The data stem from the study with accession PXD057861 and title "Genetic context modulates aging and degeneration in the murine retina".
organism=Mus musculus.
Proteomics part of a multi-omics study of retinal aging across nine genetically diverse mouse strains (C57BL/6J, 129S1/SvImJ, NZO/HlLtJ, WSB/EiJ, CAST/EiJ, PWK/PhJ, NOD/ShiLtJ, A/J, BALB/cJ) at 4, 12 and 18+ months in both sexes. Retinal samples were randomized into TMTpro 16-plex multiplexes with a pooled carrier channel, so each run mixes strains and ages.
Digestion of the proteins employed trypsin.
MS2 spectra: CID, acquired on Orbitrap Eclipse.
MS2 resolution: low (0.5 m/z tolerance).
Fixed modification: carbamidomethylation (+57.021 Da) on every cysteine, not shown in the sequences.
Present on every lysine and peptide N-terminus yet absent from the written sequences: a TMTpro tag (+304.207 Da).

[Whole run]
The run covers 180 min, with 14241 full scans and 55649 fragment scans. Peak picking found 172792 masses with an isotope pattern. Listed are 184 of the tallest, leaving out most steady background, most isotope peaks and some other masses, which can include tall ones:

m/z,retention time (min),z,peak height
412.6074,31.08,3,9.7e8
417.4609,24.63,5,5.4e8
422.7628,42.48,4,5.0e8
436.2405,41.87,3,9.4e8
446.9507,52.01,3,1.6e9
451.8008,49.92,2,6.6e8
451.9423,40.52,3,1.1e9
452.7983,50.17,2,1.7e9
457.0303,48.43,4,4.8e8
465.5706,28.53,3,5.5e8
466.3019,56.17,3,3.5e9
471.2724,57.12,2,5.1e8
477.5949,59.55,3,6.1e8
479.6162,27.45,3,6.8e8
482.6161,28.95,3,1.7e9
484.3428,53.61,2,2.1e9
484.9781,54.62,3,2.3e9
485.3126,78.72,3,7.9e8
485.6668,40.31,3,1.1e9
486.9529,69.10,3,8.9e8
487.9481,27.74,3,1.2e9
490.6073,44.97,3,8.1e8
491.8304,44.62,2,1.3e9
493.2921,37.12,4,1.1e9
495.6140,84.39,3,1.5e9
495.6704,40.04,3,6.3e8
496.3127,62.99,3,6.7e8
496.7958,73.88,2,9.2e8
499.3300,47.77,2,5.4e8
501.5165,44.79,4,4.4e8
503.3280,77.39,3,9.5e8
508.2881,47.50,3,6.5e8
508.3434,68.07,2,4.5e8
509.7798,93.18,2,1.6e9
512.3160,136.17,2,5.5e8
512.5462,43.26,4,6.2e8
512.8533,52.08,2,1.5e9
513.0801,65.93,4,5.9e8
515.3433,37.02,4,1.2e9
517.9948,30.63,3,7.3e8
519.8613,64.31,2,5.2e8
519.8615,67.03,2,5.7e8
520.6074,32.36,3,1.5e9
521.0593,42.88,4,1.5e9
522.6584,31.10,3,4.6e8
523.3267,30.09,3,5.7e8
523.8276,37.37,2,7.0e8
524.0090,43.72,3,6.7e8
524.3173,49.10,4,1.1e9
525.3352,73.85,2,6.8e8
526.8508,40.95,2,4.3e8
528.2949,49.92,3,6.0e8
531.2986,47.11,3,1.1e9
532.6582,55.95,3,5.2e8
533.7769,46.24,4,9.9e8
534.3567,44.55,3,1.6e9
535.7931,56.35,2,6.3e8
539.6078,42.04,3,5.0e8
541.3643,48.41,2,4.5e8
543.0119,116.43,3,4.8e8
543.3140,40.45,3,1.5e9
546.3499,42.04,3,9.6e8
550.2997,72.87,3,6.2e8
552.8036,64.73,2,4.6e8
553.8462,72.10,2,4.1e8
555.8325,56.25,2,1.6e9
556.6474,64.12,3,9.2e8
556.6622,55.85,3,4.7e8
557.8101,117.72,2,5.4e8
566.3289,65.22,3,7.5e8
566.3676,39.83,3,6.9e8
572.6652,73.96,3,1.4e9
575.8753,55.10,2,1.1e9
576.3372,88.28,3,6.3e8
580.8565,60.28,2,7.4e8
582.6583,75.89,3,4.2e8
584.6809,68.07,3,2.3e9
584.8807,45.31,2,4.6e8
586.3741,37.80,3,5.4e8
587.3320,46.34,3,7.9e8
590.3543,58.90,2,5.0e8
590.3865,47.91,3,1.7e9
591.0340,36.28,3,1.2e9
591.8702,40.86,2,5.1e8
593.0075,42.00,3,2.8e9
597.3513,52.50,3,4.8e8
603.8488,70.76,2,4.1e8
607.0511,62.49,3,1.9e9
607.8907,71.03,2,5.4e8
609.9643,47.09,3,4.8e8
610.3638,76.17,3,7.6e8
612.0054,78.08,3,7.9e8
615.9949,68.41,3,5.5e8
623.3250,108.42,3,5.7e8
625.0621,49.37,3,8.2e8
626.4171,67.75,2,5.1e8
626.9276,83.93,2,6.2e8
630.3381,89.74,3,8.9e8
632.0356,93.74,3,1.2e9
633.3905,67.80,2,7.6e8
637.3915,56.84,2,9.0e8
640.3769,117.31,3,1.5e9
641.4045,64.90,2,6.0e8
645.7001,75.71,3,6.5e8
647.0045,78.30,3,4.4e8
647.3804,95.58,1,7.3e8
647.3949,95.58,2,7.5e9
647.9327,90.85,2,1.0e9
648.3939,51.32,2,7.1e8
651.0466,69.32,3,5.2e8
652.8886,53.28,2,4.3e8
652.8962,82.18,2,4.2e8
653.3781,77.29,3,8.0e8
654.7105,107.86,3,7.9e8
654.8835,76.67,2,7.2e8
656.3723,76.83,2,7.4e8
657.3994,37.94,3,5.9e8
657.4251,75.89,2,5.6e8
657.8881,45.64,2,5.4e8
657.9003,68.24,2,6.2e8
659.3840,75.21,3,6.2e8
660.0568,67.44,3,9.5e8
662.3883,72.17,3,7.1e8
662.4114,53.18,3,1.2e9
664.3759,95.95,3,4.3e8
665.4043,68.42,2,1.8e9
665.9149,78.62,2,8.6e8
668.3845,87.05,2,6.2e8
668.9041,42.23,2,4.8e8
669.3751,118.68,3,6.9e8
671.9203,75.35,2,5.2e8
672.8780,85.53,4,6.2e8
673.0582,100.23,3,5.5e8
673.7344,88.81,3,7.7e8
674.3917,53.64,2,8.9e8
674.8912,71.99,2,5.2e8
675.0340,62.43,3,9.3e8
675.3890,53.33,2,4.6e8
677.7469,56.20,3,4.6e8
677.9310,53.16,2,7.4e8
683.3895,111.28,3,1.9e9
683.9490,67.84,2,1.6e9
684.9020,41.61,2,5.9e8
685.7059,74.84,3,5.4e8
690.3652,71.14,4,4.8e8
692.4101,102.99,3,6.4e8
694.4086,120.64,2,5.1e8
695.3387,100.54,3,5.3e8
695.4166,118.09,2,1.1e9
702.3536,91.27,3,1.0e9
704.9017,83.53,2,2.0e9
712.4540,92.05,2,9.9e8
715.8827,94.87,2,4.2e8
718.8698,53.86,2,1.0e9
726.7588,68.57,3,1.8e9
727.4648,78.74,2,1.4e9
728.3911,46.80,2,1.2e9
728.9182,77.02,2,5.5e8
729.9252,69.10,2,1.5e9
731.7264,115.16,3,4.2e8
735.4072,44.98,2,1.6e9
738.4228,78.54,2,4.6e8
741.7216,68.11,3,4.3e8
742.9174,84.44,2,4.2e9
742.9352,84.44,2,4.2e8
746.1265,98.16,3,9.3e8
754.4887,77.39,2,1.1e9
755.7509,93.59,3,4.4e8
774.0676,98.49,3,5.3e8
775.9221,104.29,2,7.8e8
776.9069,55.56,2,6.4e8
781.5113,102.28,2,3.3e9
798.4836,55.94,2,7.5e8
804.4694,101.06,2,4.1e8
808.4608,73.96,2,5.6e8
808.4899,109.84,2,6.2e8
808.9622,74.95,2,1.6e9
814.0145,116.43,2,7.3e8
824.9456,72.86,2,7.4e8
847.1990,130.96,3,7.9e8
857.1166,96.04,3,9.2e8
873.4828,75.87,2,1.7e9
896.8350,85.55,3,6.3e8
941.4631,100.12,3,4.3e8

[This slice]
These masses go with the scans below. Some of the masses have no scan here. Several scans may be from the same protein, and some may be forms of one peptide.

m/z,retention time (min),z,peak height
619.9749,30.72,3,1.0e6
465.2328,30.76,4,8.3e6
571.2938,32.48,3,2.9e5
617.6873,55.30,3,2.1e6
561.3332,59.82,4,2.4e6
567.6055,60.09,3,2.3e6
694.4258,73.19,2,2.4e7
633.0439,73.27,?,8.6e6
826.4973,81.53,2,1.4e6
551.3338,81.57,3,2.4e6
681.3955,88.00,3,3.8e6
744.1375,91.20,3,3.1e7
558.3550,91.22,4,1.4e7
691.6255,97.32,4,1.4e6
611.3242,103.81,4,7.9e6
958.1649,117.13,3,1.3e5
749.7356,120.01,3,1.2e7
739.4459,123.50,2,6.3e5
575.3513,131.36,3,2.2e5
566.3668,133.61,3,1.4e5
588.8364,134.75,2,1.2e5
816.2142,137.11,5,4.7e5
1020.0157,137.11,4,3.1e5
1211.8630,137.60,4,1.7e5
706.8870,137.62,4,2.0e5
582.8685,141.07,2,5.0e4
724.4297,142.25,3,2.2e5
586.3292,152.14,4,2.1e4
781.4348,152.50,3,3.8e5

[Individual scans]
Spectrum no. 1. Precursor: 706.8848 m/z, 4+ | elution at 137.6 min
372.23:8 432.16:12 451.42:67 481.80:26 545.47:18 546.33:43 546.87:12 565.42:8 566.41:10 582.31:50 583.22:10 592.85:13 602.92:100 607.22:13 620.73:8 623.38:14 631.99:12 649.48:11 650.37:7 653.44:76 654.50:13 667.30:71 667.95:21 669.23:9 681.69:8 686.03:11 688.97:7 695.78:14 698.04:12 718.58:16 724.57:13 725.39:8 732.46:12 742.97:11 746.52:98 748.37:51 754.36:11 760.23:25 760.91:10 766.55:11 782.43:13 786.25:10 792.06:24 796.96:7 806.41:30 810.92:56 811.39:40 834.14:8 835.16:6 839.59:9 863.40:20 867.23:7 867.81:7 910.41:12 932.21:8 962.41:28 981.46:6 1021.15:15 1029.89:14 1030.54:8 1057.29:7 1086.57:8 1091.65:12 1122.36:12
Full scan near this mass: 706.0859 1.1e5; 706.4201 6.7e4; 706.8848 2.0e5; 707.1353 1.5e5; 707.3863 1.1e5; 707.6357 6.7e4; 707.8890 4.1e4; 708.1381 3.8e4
Likeliest peptide: CAPVMVELEGETDPLLIAMK [near certain]
Protein: DNA-directed RNA polymerases I, II, and III subunit RPABC2 (Polr2f, P61219)
Peaks accounted for:
451.42 → y(1)
582.31 → y(2)
653.44 → y(3)
766.55 → y(4)
545.47 → y(7)++
746.52 → y(11)++
867.81 → y(13)++
932.21 → y(14)++
981.46 → y(15)++
732.46 → b(4)
863.40 → b(5)
962.41 → b(6)
1091.65 → b(7)
546.33 → b(7)++
695.78 → b(10)++
1029.89 → b(16)++
1086.57 → b(17)++
1122.36 → b(18)++
565.42 → y(2)-NH3
748.37 → y(4)-H2O
1021.15 → b(16)-H2O++
602.92 → y(8)++ or b(8)++
810.92 → y(12)++ or b(12)++
583.22 → y(2) 13C
654.50 → y(3) 13C

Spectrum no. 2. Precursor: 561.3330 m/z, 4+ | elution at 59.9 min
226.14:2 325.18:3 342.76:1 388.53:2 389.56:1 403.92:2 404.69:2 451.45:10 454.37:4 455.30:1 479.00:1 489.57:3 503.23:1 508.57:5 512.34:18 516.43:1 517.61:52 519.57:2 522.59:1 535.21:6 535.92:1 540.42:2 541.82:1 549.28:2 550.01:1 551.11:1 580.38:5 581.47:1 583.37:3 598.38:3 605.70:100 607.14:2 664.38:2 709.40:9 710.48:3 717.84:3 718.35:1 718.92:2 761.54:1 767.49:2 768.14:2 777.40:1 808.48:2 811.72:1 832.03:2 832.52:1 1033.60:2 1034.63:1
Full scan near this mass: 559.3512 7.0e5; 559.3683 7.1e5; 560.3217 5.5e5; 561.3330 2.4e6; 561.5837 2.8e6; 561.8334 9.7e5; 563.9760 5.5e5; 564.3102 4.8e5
Likeliest peptide: TEELKPQVEEK [near certain]
Protein: Ras GTPase-activating protein-binding protein 2 (G3bp2, P97379)
Peaks accounted for:
451.45 → y(1)
226.14 → y(1)++
580.38 → y(2)
709.40 → y(3)
404.69 → y(4)++
1033.60 → y(6)
517.61 → y(6)++
535.21 → b(2)
605.70 → b(5)++
717.84 → b(7)++
767.49 → b(8)++
581.47 → y(2) 13C
710.48 → y(3) 13C
1034.63 → y(6) 13C

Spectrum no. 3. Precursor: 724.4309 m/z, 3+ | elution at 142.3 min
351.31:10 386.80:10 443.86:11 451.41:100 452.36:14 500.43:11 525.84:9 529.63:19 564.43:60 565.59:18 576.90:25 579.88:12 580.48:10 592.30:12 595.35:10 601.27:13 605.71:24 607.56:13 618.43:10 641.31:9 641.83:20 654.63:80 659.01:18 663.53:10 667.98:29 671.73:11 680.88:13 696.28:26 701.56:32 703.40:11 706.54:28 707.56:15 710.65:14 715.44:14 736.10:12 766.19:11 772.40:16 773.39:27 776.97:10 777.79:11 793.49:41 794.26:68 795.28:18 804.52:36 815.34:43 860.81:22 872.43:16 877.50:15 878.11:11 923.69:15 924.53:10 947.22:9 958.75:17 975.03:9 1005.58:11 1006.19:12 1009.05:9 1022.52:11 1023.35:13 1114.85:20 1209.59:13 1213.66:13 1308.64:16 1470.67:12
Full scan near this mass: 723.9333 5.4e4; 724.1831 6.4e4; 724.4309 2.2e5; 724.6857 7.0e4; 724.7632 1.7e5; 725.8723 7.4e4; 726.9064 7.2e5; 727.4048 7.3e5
Likeliest peptide: LPEELLDVWAHLK [near certain]
Protein: Leucine-rich repeat, immunoglobulin-like domain and transmembrane domain-containing protein 1 (Lrit1, Q8K099)
Peaks accounted for:
451.41 → y(1)
564.43 → y(2)
701.56 → y(3)
351.31 → y(3)++
772.40 → y(4)
386.80 → y(4)++
958.75 → y(5)
529.63 → y(6)++
877.50 → y(12)++
773.39 → b(4)
500.43 → b(6)++
1114.85 → b(7)
1213.66 → b(8)
607.56 → b(8)++
736.10 → b(10)++
804.52 → b(11)++
452.36 → y(1) 13C
565.59 → y(2) 13C

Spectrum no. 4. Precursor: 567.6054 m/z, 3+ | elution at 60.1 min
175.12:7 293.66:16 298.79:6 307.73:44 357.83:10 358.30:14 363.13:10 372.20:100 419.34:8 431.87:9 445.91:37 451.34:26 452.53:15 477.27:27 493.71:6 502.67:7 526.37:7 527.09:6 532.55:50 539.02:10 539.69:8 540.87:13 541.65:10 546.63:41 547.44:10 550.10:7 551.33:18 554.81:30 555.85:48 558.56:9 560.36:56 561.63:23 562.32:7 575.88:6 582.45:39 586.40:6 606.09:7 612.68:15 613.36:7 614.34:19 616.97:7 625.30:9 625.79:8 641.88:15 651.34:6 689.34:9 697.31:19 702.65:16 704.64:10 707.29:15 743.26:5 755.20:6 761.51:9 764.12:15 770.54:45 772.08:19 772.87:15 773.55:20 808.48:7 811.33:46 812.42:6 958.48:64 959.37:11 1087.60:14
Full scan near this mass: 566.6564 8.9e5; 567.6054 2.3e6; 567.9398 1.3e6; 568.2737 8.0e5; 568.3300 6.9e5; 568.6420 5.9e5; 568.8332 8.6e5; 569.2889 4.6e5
Likeliest peptide: GDHEFNDYMIR [near certain]
Protein: Cap-specific mRNA (nucleoside-2'-O-)-methyltransferase 1 (Cmtr1, Q9DBC3)
Peaks accounted for:
175.12 → y(1)
419.34 → y(3)
582.45 → y(4)
697.31 → y(5)
811.33 → y(6)
958.48 → y(7)
1087.60 → y(8)
612.68 → y(9)++
477.27 → b(2)
614.34 → b(3)
307.73 → b(3)++
743.26 → b(4)
372.20 → b(4)++
445.91 → b(5)++
502.67 → b(6)++
560.36 → b(7)++
641.88 → b(8)++
707.29 → b(9)++
764.12 → b(10)++
493.71 → b(6)-H2O++
551.33 → b(7)-H2O++
586.40 → a(3)
561.63 → p-H2O+++
812.42 → y(6) 13C
959.37 → y(7) 13C

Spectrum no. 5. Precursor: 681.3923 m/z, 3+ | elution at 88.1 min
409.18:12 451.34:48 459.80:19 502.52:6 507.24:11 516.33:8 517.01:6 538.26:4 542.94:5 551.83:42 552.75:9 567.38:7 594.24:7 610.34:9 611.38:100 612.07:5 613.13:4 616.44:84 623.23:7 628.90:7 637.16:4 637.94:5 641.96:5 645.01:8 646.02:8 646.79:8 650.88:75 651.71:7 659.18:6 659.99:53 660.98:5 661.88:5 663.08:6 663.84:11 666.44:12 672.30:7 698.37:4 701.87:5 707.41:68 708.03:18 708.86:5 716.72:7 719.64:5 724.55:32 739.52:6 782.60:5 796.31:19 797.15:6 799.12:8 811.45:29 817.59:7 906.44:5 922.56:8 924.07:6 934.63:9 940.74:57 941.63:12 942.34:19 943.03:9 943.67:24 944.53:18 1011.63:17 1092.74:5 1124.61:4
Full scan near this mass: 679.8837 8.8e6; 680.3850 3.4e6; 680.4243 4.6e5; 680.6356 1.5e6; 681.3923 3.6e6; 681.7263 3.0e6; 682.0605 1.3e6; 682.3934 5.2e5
Likeliest peptide: VYLHTLAESICK [near certain]
Protein: Guanylate cyclase soluble subunit alpha-1 (Gucy1a1, Q9ERL9)
Peaks accounted for:
451.34 → y(1)
611.38 → y(2)
724.55 → y(3)
811.45 → y(4)
940.74 → y(5)
1011.63 → y(6)
1124.61 → y(7)
567.38 → b(2)
817.59 → b(4)
409.18 → b(4)++
459.80 → b(5)++
516.33 → b(6)++
551.83 → b(7)++
616.44 → b(8)++
659.99 → b(9)++
796.31 → b(11)++
922.56 → y(5)-H2O
650.88 → b(9)-H2O++
707.41 → b(10)-H2O++ or y(3)-NH3
941.63 → y(5) 13C

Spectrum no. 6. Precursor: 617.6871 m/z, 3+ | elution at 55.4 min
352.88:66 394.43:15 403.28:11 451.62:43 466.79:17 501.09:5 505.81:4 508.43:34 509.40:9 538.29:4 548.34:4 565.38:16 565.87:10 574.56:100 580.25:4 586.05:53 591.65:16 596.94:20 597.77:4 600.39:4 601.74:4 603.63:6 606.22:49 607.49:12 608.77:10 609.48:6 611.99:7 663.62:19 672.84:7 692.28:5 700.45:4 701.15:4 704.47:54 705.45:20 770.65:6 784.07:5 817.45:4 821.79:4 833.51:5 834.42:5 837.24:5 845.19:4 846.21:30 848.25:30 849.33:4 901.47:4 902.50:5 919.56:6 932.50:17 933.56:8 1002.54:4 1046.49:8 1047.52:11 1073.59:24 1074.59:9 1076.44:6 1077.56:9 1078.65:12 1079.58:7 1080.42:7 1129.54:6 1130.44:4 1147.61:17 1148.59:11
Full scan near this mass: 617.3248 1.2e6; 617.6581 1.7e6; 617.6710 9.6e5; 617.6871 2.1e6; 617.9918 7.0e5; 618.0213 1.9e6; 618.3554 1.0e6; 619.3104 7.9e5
Likeliest peptide: SPTENVNTPVGK [near certain]
Protein: MAP kinase-activating death domain protein (Madd, Q80U28)
Peaks accounted for:
508.43 → y(2)
607.49 → y(3)
704.47 → y(4)
352.88 → y(4)++
403.28 → y(5)++
919.56 → y(6)
833.51 → b(5)
932.50 → b(6)
466.79 → b(6)++
1046.49 → b(7)
1147.61 → b(8)
574.56 → b(8)++
565.38 → b(8)-H2O++
663.62 → b(10)-H2O++
509.40 → y(2) 13C
705.45 → y(4) 13C
933.56 → b(6) 13C
1148.59 → b(8) 13C

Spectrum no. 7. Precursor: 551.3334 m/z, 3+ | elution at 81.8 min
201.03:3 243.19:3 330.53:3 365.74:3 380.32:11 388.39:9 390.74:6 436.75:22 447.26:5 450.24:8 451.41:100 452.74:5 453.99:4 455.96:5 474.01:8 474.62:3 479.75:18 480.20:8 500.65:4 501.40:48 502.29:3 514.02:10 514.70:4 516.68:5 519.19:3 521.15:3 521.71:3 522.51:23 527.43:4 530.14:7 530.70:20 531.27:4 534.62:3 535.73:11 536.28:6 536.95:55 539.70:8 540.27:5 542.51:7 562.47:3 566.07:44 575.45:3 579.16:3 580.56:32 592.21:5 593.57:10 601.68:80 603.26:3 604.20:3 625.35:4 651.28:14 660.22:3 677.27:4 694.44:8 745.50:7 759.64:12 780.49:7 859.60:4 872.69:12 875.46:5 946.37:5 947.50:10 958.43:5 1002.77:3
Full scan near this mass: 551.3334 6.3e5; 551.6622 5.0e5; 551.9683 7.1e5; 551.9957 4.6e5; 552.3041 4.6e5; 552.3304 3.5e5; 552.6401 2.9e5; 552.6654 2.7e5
Likeliest peptide: LNQVLEAEK [near certain]
Protein: Pleckstrin homology domain-containing family D member 1 (Plekhd1, B2RPU2)
Peaks accounted for:
451.41 → y(1)
580.56 → y(2)
651.28 → y(3)
780.49 → y(4)
759.64 → b(4)
380.32 → b(4)++
872.69 → b(5)
436.75 → b(5)++
501.40 → b(6)++
536.95 → b(7)++
601.68 → b(8)++
562.47 → y(2)-H2O

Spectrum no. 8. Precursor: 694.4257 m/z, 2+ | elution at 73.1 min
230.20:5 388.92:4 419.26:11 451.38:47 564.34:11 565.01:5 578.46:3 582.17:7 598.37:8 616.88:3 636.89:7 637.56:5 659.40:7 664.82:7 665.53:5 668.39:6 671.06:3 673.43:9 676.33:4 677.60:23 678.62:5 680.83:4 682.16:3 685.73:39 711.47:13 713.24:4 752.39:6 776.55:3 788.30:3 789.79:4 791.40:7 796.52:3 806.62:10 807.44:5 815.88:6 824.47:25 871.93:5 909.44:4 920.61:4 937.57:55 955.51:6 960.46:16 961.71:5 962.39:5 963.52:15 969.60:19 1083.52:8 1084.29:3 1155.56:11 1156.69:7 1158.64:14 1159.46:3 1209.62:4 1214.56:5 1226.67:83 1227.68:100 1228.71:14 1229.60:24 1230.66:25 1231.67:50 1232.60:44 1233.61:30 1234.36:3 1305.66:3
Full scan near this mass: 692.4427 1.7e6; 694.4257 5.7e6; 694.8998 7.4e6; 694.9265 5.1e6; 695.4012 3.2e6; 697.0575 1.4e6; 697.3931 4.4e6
Likeliest peptide: YAGDIIK [toss-up]
Peaks accounted for:
451.38 → y(1)
564.34 → y(2)
677.60 → y(3)
920.61 → y(6)
711.47 → b(4)
824.47 → b(5)
937.57 → b(6)
578.46 → b(3)-H2O
806.62 → b(5)-H2O
796.52 → a(5)
685.73 → p-H2O++
678.62 → y(3) 13C
807.44 → b(5)-H2O 13C

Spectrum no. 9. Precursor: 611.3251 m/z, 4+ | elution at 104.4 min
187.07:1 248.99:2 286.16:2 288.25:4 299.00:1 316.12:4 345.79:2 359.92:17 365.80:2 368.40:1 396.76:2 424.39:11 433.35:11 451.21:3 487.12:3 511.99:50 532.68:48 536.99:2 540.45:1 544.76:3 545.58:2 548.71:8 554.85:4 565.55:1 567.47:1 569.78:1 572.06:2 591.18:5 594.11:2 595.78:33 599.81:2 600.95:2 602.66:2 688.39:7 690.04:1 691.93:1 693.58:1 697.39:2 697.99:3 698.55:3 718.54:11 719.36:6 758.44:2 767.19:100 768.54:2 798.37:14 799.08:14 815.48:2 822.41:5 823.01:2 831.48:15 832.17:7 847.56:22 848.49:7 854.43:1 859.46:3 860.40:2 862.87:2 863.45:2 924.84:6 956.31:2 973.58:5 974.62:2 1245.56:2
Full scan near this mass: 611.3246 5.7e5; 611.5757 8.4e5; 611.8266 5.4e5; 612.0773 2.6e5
Likeliest peptide: not identified

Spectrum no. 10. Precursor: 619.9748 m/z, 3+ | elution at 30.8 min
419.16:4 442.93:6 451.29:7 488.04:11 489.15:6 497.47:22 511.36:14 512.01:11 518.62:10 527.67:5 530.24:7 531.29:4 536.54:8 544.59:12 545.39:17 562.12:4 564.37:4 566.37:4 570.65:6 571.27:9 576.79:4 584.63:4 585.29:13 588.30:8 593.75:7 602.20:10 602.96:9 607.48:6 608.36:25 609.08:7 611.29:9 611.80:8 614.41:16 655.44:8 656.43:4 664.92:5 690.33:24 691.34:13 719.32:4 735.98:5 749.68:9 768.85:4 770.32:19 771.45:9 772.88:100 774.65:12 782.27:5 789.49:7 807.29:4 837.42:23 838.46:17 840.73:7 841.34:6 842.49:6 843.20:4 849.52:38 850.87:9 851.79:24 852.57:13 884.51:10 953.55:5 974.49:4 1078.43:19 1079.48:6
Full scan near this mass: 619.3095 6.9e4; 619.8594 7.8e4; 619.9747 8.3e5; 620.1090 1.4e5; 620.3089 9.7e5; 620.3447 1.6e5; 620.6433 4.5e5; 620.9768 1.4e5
Likeliest peptide: NVHDNHFCAVNAR [near certain]
Protein: Coronin-2B (Coro2b, Q8BH44)
Peaks accounted for:
530.24 → y(5)
690.33 → y(6)
837.42 → y(7)
974.49 → y(8)
488.04 → y(8)++
602.20 → y(10)++
655.44 → b(3)
770.32 → b(4)
884.51 → b(5)
511.36 → b(6)++
585.29 → b(7)++
664.92 → b(8)++
842.49 → b(12)++
656.43 → b(3) 13C
691.34 → y(6) 13C
771.45 → b(4) 13C

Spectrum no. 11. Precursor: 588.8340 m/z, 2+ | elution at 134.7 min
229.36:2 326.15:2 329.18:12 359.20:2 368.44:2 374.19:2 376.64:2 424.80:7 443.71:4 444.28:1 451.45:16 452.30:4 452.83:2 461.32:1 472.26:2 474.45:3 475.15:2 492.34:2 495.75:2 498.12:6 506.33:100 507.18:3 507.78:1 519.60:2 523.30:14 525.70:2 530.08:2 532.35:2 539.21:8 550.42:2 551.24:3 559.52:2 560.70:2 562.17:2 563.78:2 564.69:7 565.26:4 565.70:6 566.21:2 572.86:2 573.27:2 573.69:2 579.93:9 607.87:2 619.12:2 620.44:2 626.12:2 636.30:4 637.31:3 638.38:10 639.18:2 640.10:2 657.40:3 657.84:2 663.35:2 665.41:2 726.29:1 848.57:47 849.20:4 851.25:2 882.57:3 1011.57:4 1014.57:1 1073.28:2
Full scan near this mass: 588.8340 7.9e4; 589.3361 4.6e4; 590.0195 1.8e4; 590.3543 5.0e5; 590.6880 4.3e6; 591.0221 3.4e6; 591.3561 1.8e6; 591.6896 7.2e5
Likeliest peptide: FVSPIYF [very likely]
Protein: Alpha-mannosidase 2C1 (Man2c1, Q91W89)
Peaks accounted for:
329.18 → y(2)
539.21 → y(4)
452.30 → b(1)
551.24 → b(2)
638.38 → b(3)
848.57 → b(5)
1011.57 → b(6)
620.44 → b(3)-H2O
523.30 → a(2)
579.93 → p-H2O++
639.18 → b(3) 13C

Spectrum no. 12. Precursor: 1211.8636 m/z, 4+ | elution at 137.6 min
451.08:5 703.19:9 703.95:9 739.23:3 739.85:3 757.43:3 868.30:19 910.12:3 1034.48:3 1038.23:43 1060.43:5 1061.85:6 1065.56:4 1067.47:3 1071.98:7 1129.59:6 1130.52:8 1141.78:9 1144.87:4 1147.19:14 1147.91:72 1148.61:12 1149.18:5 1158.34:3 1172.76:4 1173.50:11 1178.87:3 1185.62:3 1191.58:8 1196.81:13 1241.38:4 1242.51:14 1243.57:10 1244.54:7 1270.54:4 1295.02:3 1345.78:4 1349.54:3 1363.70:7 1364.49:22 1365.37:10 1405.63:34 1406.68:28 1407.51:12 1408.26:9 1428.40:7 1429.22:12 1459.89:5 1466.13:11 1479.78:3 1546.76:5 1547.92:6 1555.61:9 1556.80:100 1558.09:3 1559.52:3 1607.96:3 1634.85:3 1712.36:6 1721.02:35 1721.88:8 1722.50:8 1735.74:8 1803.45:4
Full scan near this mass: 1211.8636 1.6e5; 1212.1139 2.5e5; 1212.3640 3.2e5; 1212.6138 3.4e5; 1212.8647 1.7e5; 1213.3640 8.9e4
Likeliest peptide: SDSYQEDIYPMTPGTEPALTPDEWLGGINRDPVLMSLK [very likely]
Protein: Coronin-2B (Coro2b, Q8BH44)
Peaks accounted for:
1172.76 → y(18)++
1428.40 → y(23)++
1555.61 → y(26)++
757.43 → b(4)
1129.59 → b(7)
1242.51 → b(8)
1405.63 → b(9)
1345.78 → y(9)-NH3
1459.89 → y(10)-NH3
1191.58 → b(19)-H2O++
868.30 → b(5)-NH3 or b(12)++
1243.57 → b(8) 13C
1406.68 → b(9) 13C

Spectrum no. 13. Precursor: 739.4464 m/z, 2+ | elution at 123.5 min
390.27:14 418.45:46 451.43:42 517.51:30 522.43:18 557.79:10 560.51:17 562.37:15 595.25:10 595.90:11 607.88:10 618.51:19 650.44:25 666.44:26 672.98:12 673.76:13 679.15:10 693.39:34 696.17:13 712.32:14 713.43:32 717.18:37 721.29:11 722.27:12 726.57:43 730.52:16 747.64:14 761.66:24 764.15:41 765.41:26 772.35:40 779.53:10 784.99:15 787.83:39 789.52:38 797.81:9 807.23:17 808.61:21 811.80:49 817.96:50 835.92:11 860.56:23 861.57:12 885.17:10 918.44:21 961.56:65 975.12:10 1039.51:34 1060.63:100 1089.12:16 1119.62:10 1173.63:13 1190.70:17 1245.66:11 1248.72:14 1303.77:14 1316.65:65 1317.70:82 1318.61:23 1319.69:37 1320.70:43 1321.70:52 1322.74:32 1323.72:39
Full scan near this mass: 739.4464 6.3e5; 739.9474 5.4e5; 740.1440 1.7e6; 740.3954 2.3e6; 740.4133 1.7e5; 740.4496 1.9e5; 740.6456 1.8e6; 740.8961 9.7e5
Likeliest peptide: LVTFPWAALR [near certain]
Protein: Leucine-rich repeat, immunoglobulin-like domain and transmembrane domain-containing protein 1 (Lrit1, Q8K099)
Peaks accounted for:
713.43 → y(6)
860.56 → y(7)
961.56 → y(8)
1060.63 → y(9)
418.45 → b(1)
517.51 → b(2)
618.51 → b(3)
765.41 → b(4)
1119.62 → b(7)
1190.70 → b(8)
1303.77 → b(9)
747.64 → b(4)-H2O
390.27 → a(1)
730.52 → p-H2O++
861.57 → y(7) 13C

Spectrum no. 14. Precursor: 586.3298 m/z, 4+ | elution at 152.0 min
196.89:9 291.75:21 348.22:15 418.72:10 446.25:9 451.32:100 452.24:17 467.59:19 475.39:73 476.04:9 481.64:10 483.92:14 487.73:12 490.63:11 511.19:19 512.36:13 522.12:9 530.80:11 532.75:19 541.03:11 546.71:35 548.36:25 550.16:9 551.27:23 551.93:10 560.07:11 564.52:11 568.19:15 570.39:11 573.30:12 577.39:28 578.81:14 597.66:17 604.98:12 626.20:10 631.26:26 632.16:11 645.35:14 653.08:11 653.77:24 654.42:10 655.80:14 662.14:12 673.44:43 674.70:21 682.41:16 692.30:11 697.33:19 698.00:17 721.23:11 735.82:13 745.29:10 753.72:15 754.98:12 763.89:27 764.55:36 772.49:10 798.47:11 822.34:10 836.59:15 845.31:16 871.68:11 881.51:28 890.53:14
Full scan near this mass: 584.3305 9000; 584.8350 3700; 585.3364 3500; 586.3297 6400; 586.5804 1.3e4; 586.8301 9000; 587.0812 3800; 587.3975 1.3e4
Likeliest peptide: SIPAYLAETLYYAMK [near certain]
Protein: Annexin A5 (Anxa5, P48036)
Peaks accounted for:
451.32 → y(1)
546.71 → y(6)++
597.66 → y(7)++
662.14 → y(8)++
697.33 → y(9)++
673.44 → b(4)
836.59 → b(5)
475.39 → b(6)++
511.19 → b(7)++
626.20 → b(9)++
682.41 → b(10)++
763.89 → b(11)++
798.47 → y(4)-H2O
452.24 → y(1) 13C

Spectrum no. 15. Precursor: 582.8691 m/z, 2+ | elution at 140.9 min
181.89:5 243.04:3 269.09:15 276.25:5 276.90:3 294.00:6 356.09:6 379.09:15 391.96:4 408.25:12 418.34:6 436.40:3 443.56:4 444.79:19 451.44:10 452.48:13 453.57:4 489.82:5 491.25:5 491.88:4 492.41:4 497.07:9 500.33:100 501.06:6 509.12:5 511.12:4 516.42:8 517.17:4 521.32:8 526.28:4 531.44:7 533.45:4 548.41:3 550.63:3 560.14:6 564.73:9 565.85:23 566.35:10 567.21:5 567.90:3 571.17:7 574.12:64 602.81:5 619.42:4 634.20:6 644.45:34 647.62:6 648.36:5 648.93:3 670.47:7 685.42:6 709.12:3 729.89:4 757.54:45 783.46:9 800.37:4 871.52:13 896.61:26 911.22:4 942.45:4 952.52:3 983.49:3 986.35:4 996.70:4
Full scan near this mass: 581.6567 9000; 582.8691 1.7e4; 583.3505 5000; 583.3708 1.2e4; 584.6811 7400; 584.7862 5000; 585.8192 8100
Likeliest peptide: LLLLNQF [near certain]
Protein: Alpha-mannosidase 2C1 (Man2c1, Q91W89)
Peaks accounted for:
408.25 → y(3)
521.32 → y(4)
418.34 → b(1)
531.44 → b(2)
644.45 → b(3)
757.54 → b(4)
871.52 → b(5)
574.12 → p-H2O++

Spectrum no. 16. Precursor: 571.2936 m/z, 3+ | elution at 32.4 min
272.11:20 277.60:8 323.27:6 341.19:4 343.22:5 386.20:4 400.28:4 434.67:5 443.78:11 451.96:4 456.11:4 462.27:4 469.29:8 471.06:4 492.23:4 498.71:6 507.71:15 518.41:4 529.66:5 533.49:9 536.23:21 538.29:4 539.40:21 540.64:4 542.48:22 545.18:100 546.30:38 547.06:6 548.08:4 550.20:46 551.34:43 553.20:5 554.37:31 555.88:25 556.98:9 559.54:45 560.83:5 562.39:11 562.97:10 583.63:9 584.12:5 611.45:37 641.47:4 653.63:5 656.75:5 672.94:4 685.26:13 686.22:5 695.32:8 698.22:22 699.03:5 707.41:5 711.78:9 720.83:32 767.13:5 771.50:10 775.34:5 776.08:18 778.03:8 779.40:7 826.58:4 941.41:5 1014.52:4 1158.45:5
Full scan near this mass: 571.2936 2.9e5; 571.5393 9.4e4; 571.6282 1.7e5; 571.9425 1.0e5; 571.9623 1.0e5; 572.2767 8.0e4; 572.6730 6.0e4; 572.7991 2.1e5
Likeliest peptide: GPSPQDQSGPGGAPR [near certain]
Protein: Putative lipid scramblase CLPTM1 (Clptm1, Q8VBZ3)
Peaks accounted for:
272.11 → y(2)
343.22 → y(3)
400.28 → y(4)
554.37 → y(6)
611.45 → y(7)
698.22 → y(8)
826.58 → y(9)
941.41 → y(10)
583.63 → y(12)++
771.50 → b(5)
443.78 → b(6)++
1014.52 → b(7)
507.71 → b(7)++
1158.45 → b(9)
685.26 → b(12)++
720.83 → b(13)++
536.23 → y(6)-H2O
542.48 → b(8)-H2O++
711.78 → b(13)-H2O++
518.41 → a(3)
699.03 → y(8) 13C

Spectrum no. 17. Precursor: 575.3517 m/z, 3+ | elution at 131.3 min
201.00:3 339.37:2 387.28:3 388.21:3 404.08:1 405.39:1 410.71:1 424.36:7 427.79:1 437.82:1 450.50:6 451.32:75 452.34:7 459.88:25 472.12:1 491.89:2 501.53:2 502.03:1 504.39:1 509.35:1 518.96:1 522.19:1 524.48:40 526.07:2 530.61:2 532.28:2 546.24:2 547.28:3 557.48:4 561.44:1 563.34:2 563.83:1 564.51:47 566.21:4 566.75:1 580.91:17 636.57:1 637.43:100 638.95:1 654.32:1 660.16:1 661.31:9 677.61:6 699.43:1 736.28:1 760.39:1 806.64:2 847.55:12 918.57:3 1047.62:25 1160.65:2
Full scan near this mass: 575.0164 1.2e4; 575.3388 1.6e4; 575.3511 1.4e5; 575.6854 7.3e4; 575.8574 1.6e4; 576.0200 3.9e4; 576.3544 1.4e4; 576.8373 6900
Likeliest peptide: GWLWAEILK [near certain]
Protein: THO complex subunit 6 homolog (Thoc6, Q5U4D9)
Peaks accounted for:
451.32 → y(1)
564.51 → y(2)
677.61 → y(3)
339.37 → y(3)++
806.64 → y(4)
661.31 → b(3)
847.55 → b(4)
424.36 → b(4)++
918.57 → b(5)
459.88 → b(5)++
1047.62 → b(6)
524.48 → b(6)++
1160.65 → b(7)
580.91 → b(7)++
637.43 → b(8)++
547.28 → y(2)-NH3
452.34 → y(1) 13C

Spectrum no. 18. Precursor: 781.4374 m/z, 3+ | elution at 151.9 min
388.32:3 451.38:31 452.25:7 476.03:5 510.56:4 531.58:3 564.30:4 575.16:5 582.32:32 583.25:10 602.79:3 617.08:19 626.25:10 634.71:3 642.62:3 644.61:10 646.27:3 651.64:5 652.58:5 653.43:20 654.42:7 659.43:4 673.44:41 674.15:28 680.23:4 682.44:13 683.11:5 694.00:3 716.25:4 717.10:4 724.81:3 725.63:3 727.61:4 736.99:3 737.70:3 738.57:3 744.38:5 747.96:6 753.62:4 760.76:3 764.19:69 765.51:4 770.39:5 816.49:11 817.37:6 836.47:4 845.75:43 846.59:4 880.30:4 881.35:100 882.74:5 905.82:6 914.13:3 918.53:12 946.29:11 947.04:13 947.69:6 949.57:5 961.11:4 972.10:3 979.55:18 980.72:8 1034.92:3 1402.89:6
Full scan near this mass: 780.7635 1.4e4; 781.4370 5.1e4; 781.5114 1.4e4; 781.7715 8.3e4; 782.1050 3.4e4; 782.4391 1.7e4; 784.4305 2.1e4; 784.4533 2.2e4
Same neutral mass as scan 14, in a different charge state and at about the same time. The peaks in common include scan 14's b(4), b(5), b(9)++, b(10)++, b(11)++ and y(1).
Likeliest peptide: SIPAYLAETLYYAMK [near certain]
Protein: Annexin A5 (Anxa5, P48036)
Peaks accounted for:
451.38 → y(1)
582.32 → y(2)
653.43 → y(3)
816.49 → y(4)
979.55 → y(5)
673.44 → b(4)
836.47 → b(5)
949.57 → b(6)
626.25 → b(9)++
682.44 → b(10)++
764.19 → b(11)++
845.75 → b(12)++
881.35 → b(13)++
946.29 → b(14)++
617.08 → b(9)-H2O++
452.25 → y(1) 13C
583.25 → y(2) 13C
654.42 → y(3) 13C
817.37 → y(4) 13C
980.72 → y(5) 13C

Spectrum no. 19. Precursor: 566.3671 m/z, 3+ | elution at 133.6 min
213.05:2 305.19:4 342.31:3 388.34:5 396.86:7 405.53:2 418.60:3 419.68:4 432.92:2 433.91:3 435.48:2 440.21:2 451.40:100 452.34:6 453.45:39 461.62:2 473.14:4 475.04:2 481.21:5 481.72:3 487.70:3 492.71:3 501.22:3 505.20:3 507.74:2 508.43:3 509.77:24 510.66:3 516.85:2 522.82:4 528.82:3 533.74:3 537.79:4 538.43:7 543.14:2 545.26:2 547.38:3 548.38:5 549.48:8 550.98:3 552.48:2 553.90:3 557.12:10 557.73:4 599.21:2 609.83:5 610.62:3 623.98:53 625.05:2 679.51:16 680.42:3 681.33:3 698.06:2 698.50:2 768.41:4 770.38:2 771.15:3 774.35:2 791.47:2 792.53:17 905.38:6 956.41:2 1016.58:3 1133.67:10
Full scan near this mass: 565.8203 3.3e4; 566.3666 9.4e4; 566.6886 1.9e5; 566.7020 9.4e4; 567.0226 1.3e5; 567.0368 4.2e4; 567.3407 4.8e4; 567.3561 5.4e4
Likeliest peptide: IFGGLILDIK [likely]; LFGGLILDIK [long shot]
I/L variants: identical fragment masses.
Protein: Sodium-driven chloride bicarbonate exchanger (Slc4a10, Q5DTL9) (or a close relative)
Peaks accounted for (first sequence):
451.40 → y(1)
538.43 → y(7)++
1133.67 → b(8)
623.98 → b(9)++
453.45 → y(5)++ or b(6)++
509.77 → b(7)++ or y(6)++
679.51 → y(3) or b(4)
792.53 → y(4) or b(5)
452.34 → y(1) 13C

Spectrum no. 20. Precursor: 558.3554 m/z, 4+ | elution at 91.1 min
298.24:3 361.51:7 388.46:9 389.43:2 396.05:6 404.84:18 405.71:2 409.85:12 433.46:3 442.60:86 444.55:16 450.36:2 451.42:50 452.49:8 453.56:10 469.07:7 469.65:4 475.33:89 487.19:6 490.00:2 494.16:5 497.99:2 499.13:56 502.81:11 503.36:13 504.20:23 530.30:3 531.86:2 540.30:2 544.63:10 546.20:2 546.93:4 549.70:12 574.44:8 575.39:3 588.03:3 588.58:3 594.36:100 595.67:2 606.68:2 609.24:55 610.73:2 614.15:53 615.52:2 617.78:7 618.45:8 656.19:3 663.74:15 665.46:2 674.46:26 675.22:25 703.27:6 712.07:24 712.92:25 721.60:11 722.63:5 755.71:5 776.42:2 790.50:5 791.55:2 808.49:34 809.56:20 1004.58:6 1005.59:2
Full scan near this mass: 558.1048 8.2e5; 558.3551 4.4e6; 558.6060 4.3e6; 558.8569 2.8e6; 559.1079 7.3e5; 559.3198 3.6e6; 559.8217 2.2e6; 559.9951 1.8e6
Likeliest peptide: VVAFSPVTELKK [near certain]
Protein: ATP-dependent 6-phosphofructokinase, liver type (Pfkl, P12382)
Peaks accounted for:
451.42 → y(1)
499.13 → y(3)++
614.15 → y(5)++
663.74 → y(6)++
712.07 → y(7)++
755.71 → y(8)++
504.20 → y(8)+++
503.36 → b(2)
574.44 → b(3)
721.60 → b(4)
808.49 → b(5)
404.84 → b(5)++
453.56 → b(6)++
1004.58 → b(7)
502.81 → b(7)++
674.46 → b(10)++
790.50 → b(5)-H2O
444.55 → b(6)-H2O++
544.63 → b(8)-H2O++
609.24 → b(9)-H2O++
442.60 → y(2)++ or y(6)+++
475.33 → a(2) or y(7)+++
452.49 → y(1) 13C
575.39 → b(3) 13C
722.63 → b(4) 13C
791.55 → b(5)-H2O 13C
809.56 → b(5) 13C
1005.59 → b(7) 13C

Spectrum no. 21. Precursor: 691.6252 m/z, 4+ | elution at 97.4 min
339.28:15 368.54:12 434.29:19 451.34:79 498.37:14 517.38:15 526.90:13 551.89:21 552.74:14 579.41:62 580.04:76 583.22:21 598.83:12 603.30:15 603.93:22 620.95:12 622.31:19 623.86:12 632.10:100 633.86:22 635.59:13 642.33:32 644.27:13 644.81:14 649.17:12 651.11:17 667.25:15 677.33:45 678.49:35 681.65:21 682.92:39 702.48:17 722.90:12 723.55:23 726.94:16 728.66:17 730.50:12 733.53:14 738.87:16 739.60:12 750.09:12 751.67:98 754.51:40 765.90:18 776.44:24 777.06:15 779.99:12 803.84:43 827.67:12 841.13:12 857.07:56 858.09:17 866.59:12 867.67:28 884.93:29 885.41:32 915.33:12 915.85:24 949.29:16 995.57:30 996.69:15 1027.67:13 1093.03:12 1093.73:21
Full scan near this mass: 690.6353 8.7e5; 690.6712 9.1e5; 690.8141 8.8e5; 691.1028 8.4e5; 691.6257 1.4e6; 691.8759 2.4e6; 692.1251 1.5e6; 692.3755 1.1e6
Likeliest peptide: YAGSALQYEDVGTAVQNLQK [near certain]
Protein: Vacuolar protein sorting-associated protein VTA1 homolog (Vta1, Q9CR26)
Peaks accounted for:
451.34 → y(1)
579.41 → y(2)
517.38 → y(6)++
632.10 → y(9)++
681.65 → y(10)++
738.87 → y(11)++
803.84 → y(12)++
885.41 → y(13)++
949.29 → y(14)++
754.51 → b(5)
995.57 → b(7)
751.67 → b(11)++
779.99 → b(12)++
1093.03 → b(18)++
857.07 → b(14)-H2O++
1027.67 → b(17)-H2O++
434.29 → y(1)-NH3 or b(6)++
996.69 → b(7) 13C

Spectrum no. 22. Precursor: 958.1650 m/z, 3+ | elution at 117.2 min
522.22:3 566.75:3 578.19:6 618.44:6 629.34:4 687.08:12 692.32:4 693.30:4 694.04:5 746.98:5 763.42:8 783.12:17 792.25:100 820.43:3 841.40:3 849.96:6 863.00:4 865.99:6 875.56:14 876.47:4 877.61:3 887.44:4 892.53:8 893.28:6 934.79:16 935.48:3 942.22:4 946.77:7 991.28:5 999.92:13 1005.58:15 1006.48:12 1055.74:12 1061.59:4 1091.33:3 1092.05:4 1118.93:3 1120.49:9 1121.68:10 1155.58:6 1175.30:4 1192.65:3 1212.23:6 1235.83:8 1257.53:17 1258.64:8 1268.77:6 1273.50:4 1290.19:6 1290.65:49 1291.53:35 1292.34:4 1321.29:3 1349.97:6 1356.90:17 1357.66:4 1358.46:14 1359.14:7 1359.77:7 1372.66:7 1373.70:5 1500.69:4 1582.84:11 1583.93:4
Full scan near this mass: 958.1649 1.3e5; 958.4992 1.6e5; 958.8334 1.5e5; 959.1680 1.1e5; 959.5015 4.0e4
Likeliest peptide: VTLQEWNDPLDHDLEAQLIYR [near certain]
Protein: Ras GTPase-activating protein 4 (Rasa4, Q6PFQ7)
Peaks accounted for:
692.32 → y(5)
763.42 → y(6)
892.53 → y(7)
1005.58 → y(8)
1120.49 → y(9)
1257.53 → y(10)
629.34 → y(10)++
1372.66 → y(11)
687.08 → y(11)++
1582.84 → y(13)
792.25 → y(13)++
999.92 → y(16)++
618.44 → b(3)
875.56 → b(5)
1061.59 → b(6)
1290.65 → b(8)
1500.69 → b(10)
934.79 → b(13)++
1055.74 → b(15)++
783.12 → y(13)-H2O++
876.47 → b(5) 13C
1006.48 → y(8) 13C
1258.64 → y(10) 13C
1291.53 → b(8) 13C
1373.70 → y(11) 13C
1583.93 → y(13) 13C

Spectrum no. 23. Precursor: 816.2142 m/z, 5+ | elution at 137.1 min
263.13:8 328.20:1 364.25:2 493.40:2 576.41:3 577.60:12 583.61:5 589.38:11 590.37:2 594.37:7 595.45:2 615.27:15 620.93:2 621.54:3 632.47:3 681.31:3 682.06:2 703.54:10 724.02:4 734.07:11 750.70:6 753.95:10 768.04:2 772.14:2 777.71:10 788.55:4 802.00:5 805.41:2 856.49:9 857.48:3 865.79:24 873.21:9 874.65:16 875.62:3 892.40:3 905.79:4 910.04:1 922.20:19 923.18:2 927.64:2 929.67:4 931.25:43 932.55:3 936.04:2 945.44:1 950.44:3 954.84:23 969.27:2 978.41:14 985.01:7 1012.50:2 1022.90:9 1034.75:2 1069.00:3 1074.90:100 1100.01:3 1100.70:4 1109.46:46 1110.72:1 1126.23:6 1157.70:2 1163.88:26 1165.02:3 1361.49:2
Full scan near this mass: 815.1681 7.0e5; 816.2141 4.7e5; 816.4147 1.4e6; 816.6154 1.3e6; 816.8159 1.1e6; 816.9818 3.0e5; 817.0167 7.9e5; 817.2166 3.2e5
Likeliest peptide: AMAALTDHPYASLTLPDDAASDCLFLRPGLPGATPF [very likely]
Protein: Putative hydrolase DDAH2 (Ddah2, Q99LD8)
Peaks accounted for:
263.13 → y(2)
589.38 → y(6)
856.49 → y(9)
1012.50 → y(10)
1109.46 → y(21)++
978.41 → b(7)
724.02 → b(11)++
931.25 → b(15)++
1074.90 → b(27)+++
1163.88 → b(30)+++
922.20 → b(15)-H2O++
874.65 → b(14)++ or y(16)++
590.37 → y(6) 13C
857.48 → y(9) 13C

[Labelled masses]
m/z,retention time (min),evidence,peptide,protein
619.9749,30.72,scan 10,NVHDNHFCAVNAR,Coro2b
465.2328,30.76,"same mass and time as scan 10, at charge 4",NVHDNHFCAVNAR,Coro2b
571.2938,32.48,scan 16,GPSPQDQSGPGGAPR,Clptm1
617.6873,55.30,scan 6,SPTENVNTPVGK,Madd
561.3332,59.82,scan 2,TEELKPQVEEK,G3bp2
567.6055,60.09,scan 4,GDHEFNDYMIR,Cmtr1
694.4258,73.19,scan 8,YAGDIIK (uncertain),-
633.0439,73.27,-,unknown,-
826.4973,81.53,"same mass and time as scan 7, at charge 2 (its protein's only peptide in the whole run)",LNQVLEAEK,Plekhd1 (rests on one peptide)
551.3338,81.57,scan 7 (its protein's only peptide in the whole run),LNQVLEAEK,Plekhd1 (rests on one peptide)
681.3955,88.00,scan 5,VYLHTLAESICK,Gucy1a1
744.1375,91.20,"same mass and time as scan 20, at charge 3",VVAFSPVTELKK,Pfkl
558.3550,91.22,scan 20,VVAFSPVTELKK,Pfkl
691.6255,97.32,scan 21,YAGSALQYEDVGTAVQNLQK,Vta1
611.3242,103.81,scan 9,unknown,-
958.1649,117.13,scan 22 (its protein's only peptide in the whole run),VTLQEWNDPLDHDLEAQLIYR,Rasa4 (rests on one peptide)
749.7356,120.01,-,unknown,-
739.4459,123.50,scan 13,LVTFPWAALR,Lrit1
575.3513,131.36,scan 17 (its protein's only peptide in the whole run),GWLWAEILK,Thoc6 (rests on one peptide)
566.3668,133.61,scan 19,IFGGLILDIK (I or L uncertain),Slc4a10 (or a close relative)
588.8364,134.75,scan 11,FVSPIYF,Man2c1
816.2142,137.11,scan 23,AMAALTDHPYASLTLPDDAASDCLFLRPGLPGATPF,Ddah2
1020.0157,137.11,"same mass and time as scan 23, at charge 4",AMAALTDHPYASLTLPDDAASDCLFLRPGLPGATPF,Ddah2
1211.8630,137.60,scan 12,SDSYQEDIYPMTPGTEPALTPDEWLGGINRDPVLMSLK,Coro2b
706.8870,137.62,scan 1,CAPVMVELEGETDPLLIAMK,Polr2f
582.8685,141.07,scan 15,LLLLNQF,Man2c1
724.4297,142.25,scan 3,LPEELLDVWAHLK,Lrit1
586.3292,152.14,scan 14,SIPAYLAETLYYAMK,Anxa5
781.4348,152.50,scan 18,SIPAYLAETLYYAMK,Anxa5

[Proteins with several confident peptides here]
- Scans 3 and 13: 2 peptides of Leucine-rich repeat, immunoglobulin-like domain and transmembrane domain-containing protein 1 (Lrit1, Q8K099). These scans cover residues 119-128 and 170-182 of its 624 residues.
- Scans 10 and 12: 2 peptides of Coronin-2B (Coro2b, Q8BH44). These scans cover residues 39-51 and 361-398 of its 480 residues.
- Scans 11 and 15: 2 peptides of Alpha-mannosidase 2C1 (Man2c1, Q91W89). These scans cover residues 20-26 and 569-575 of its 1039 residues.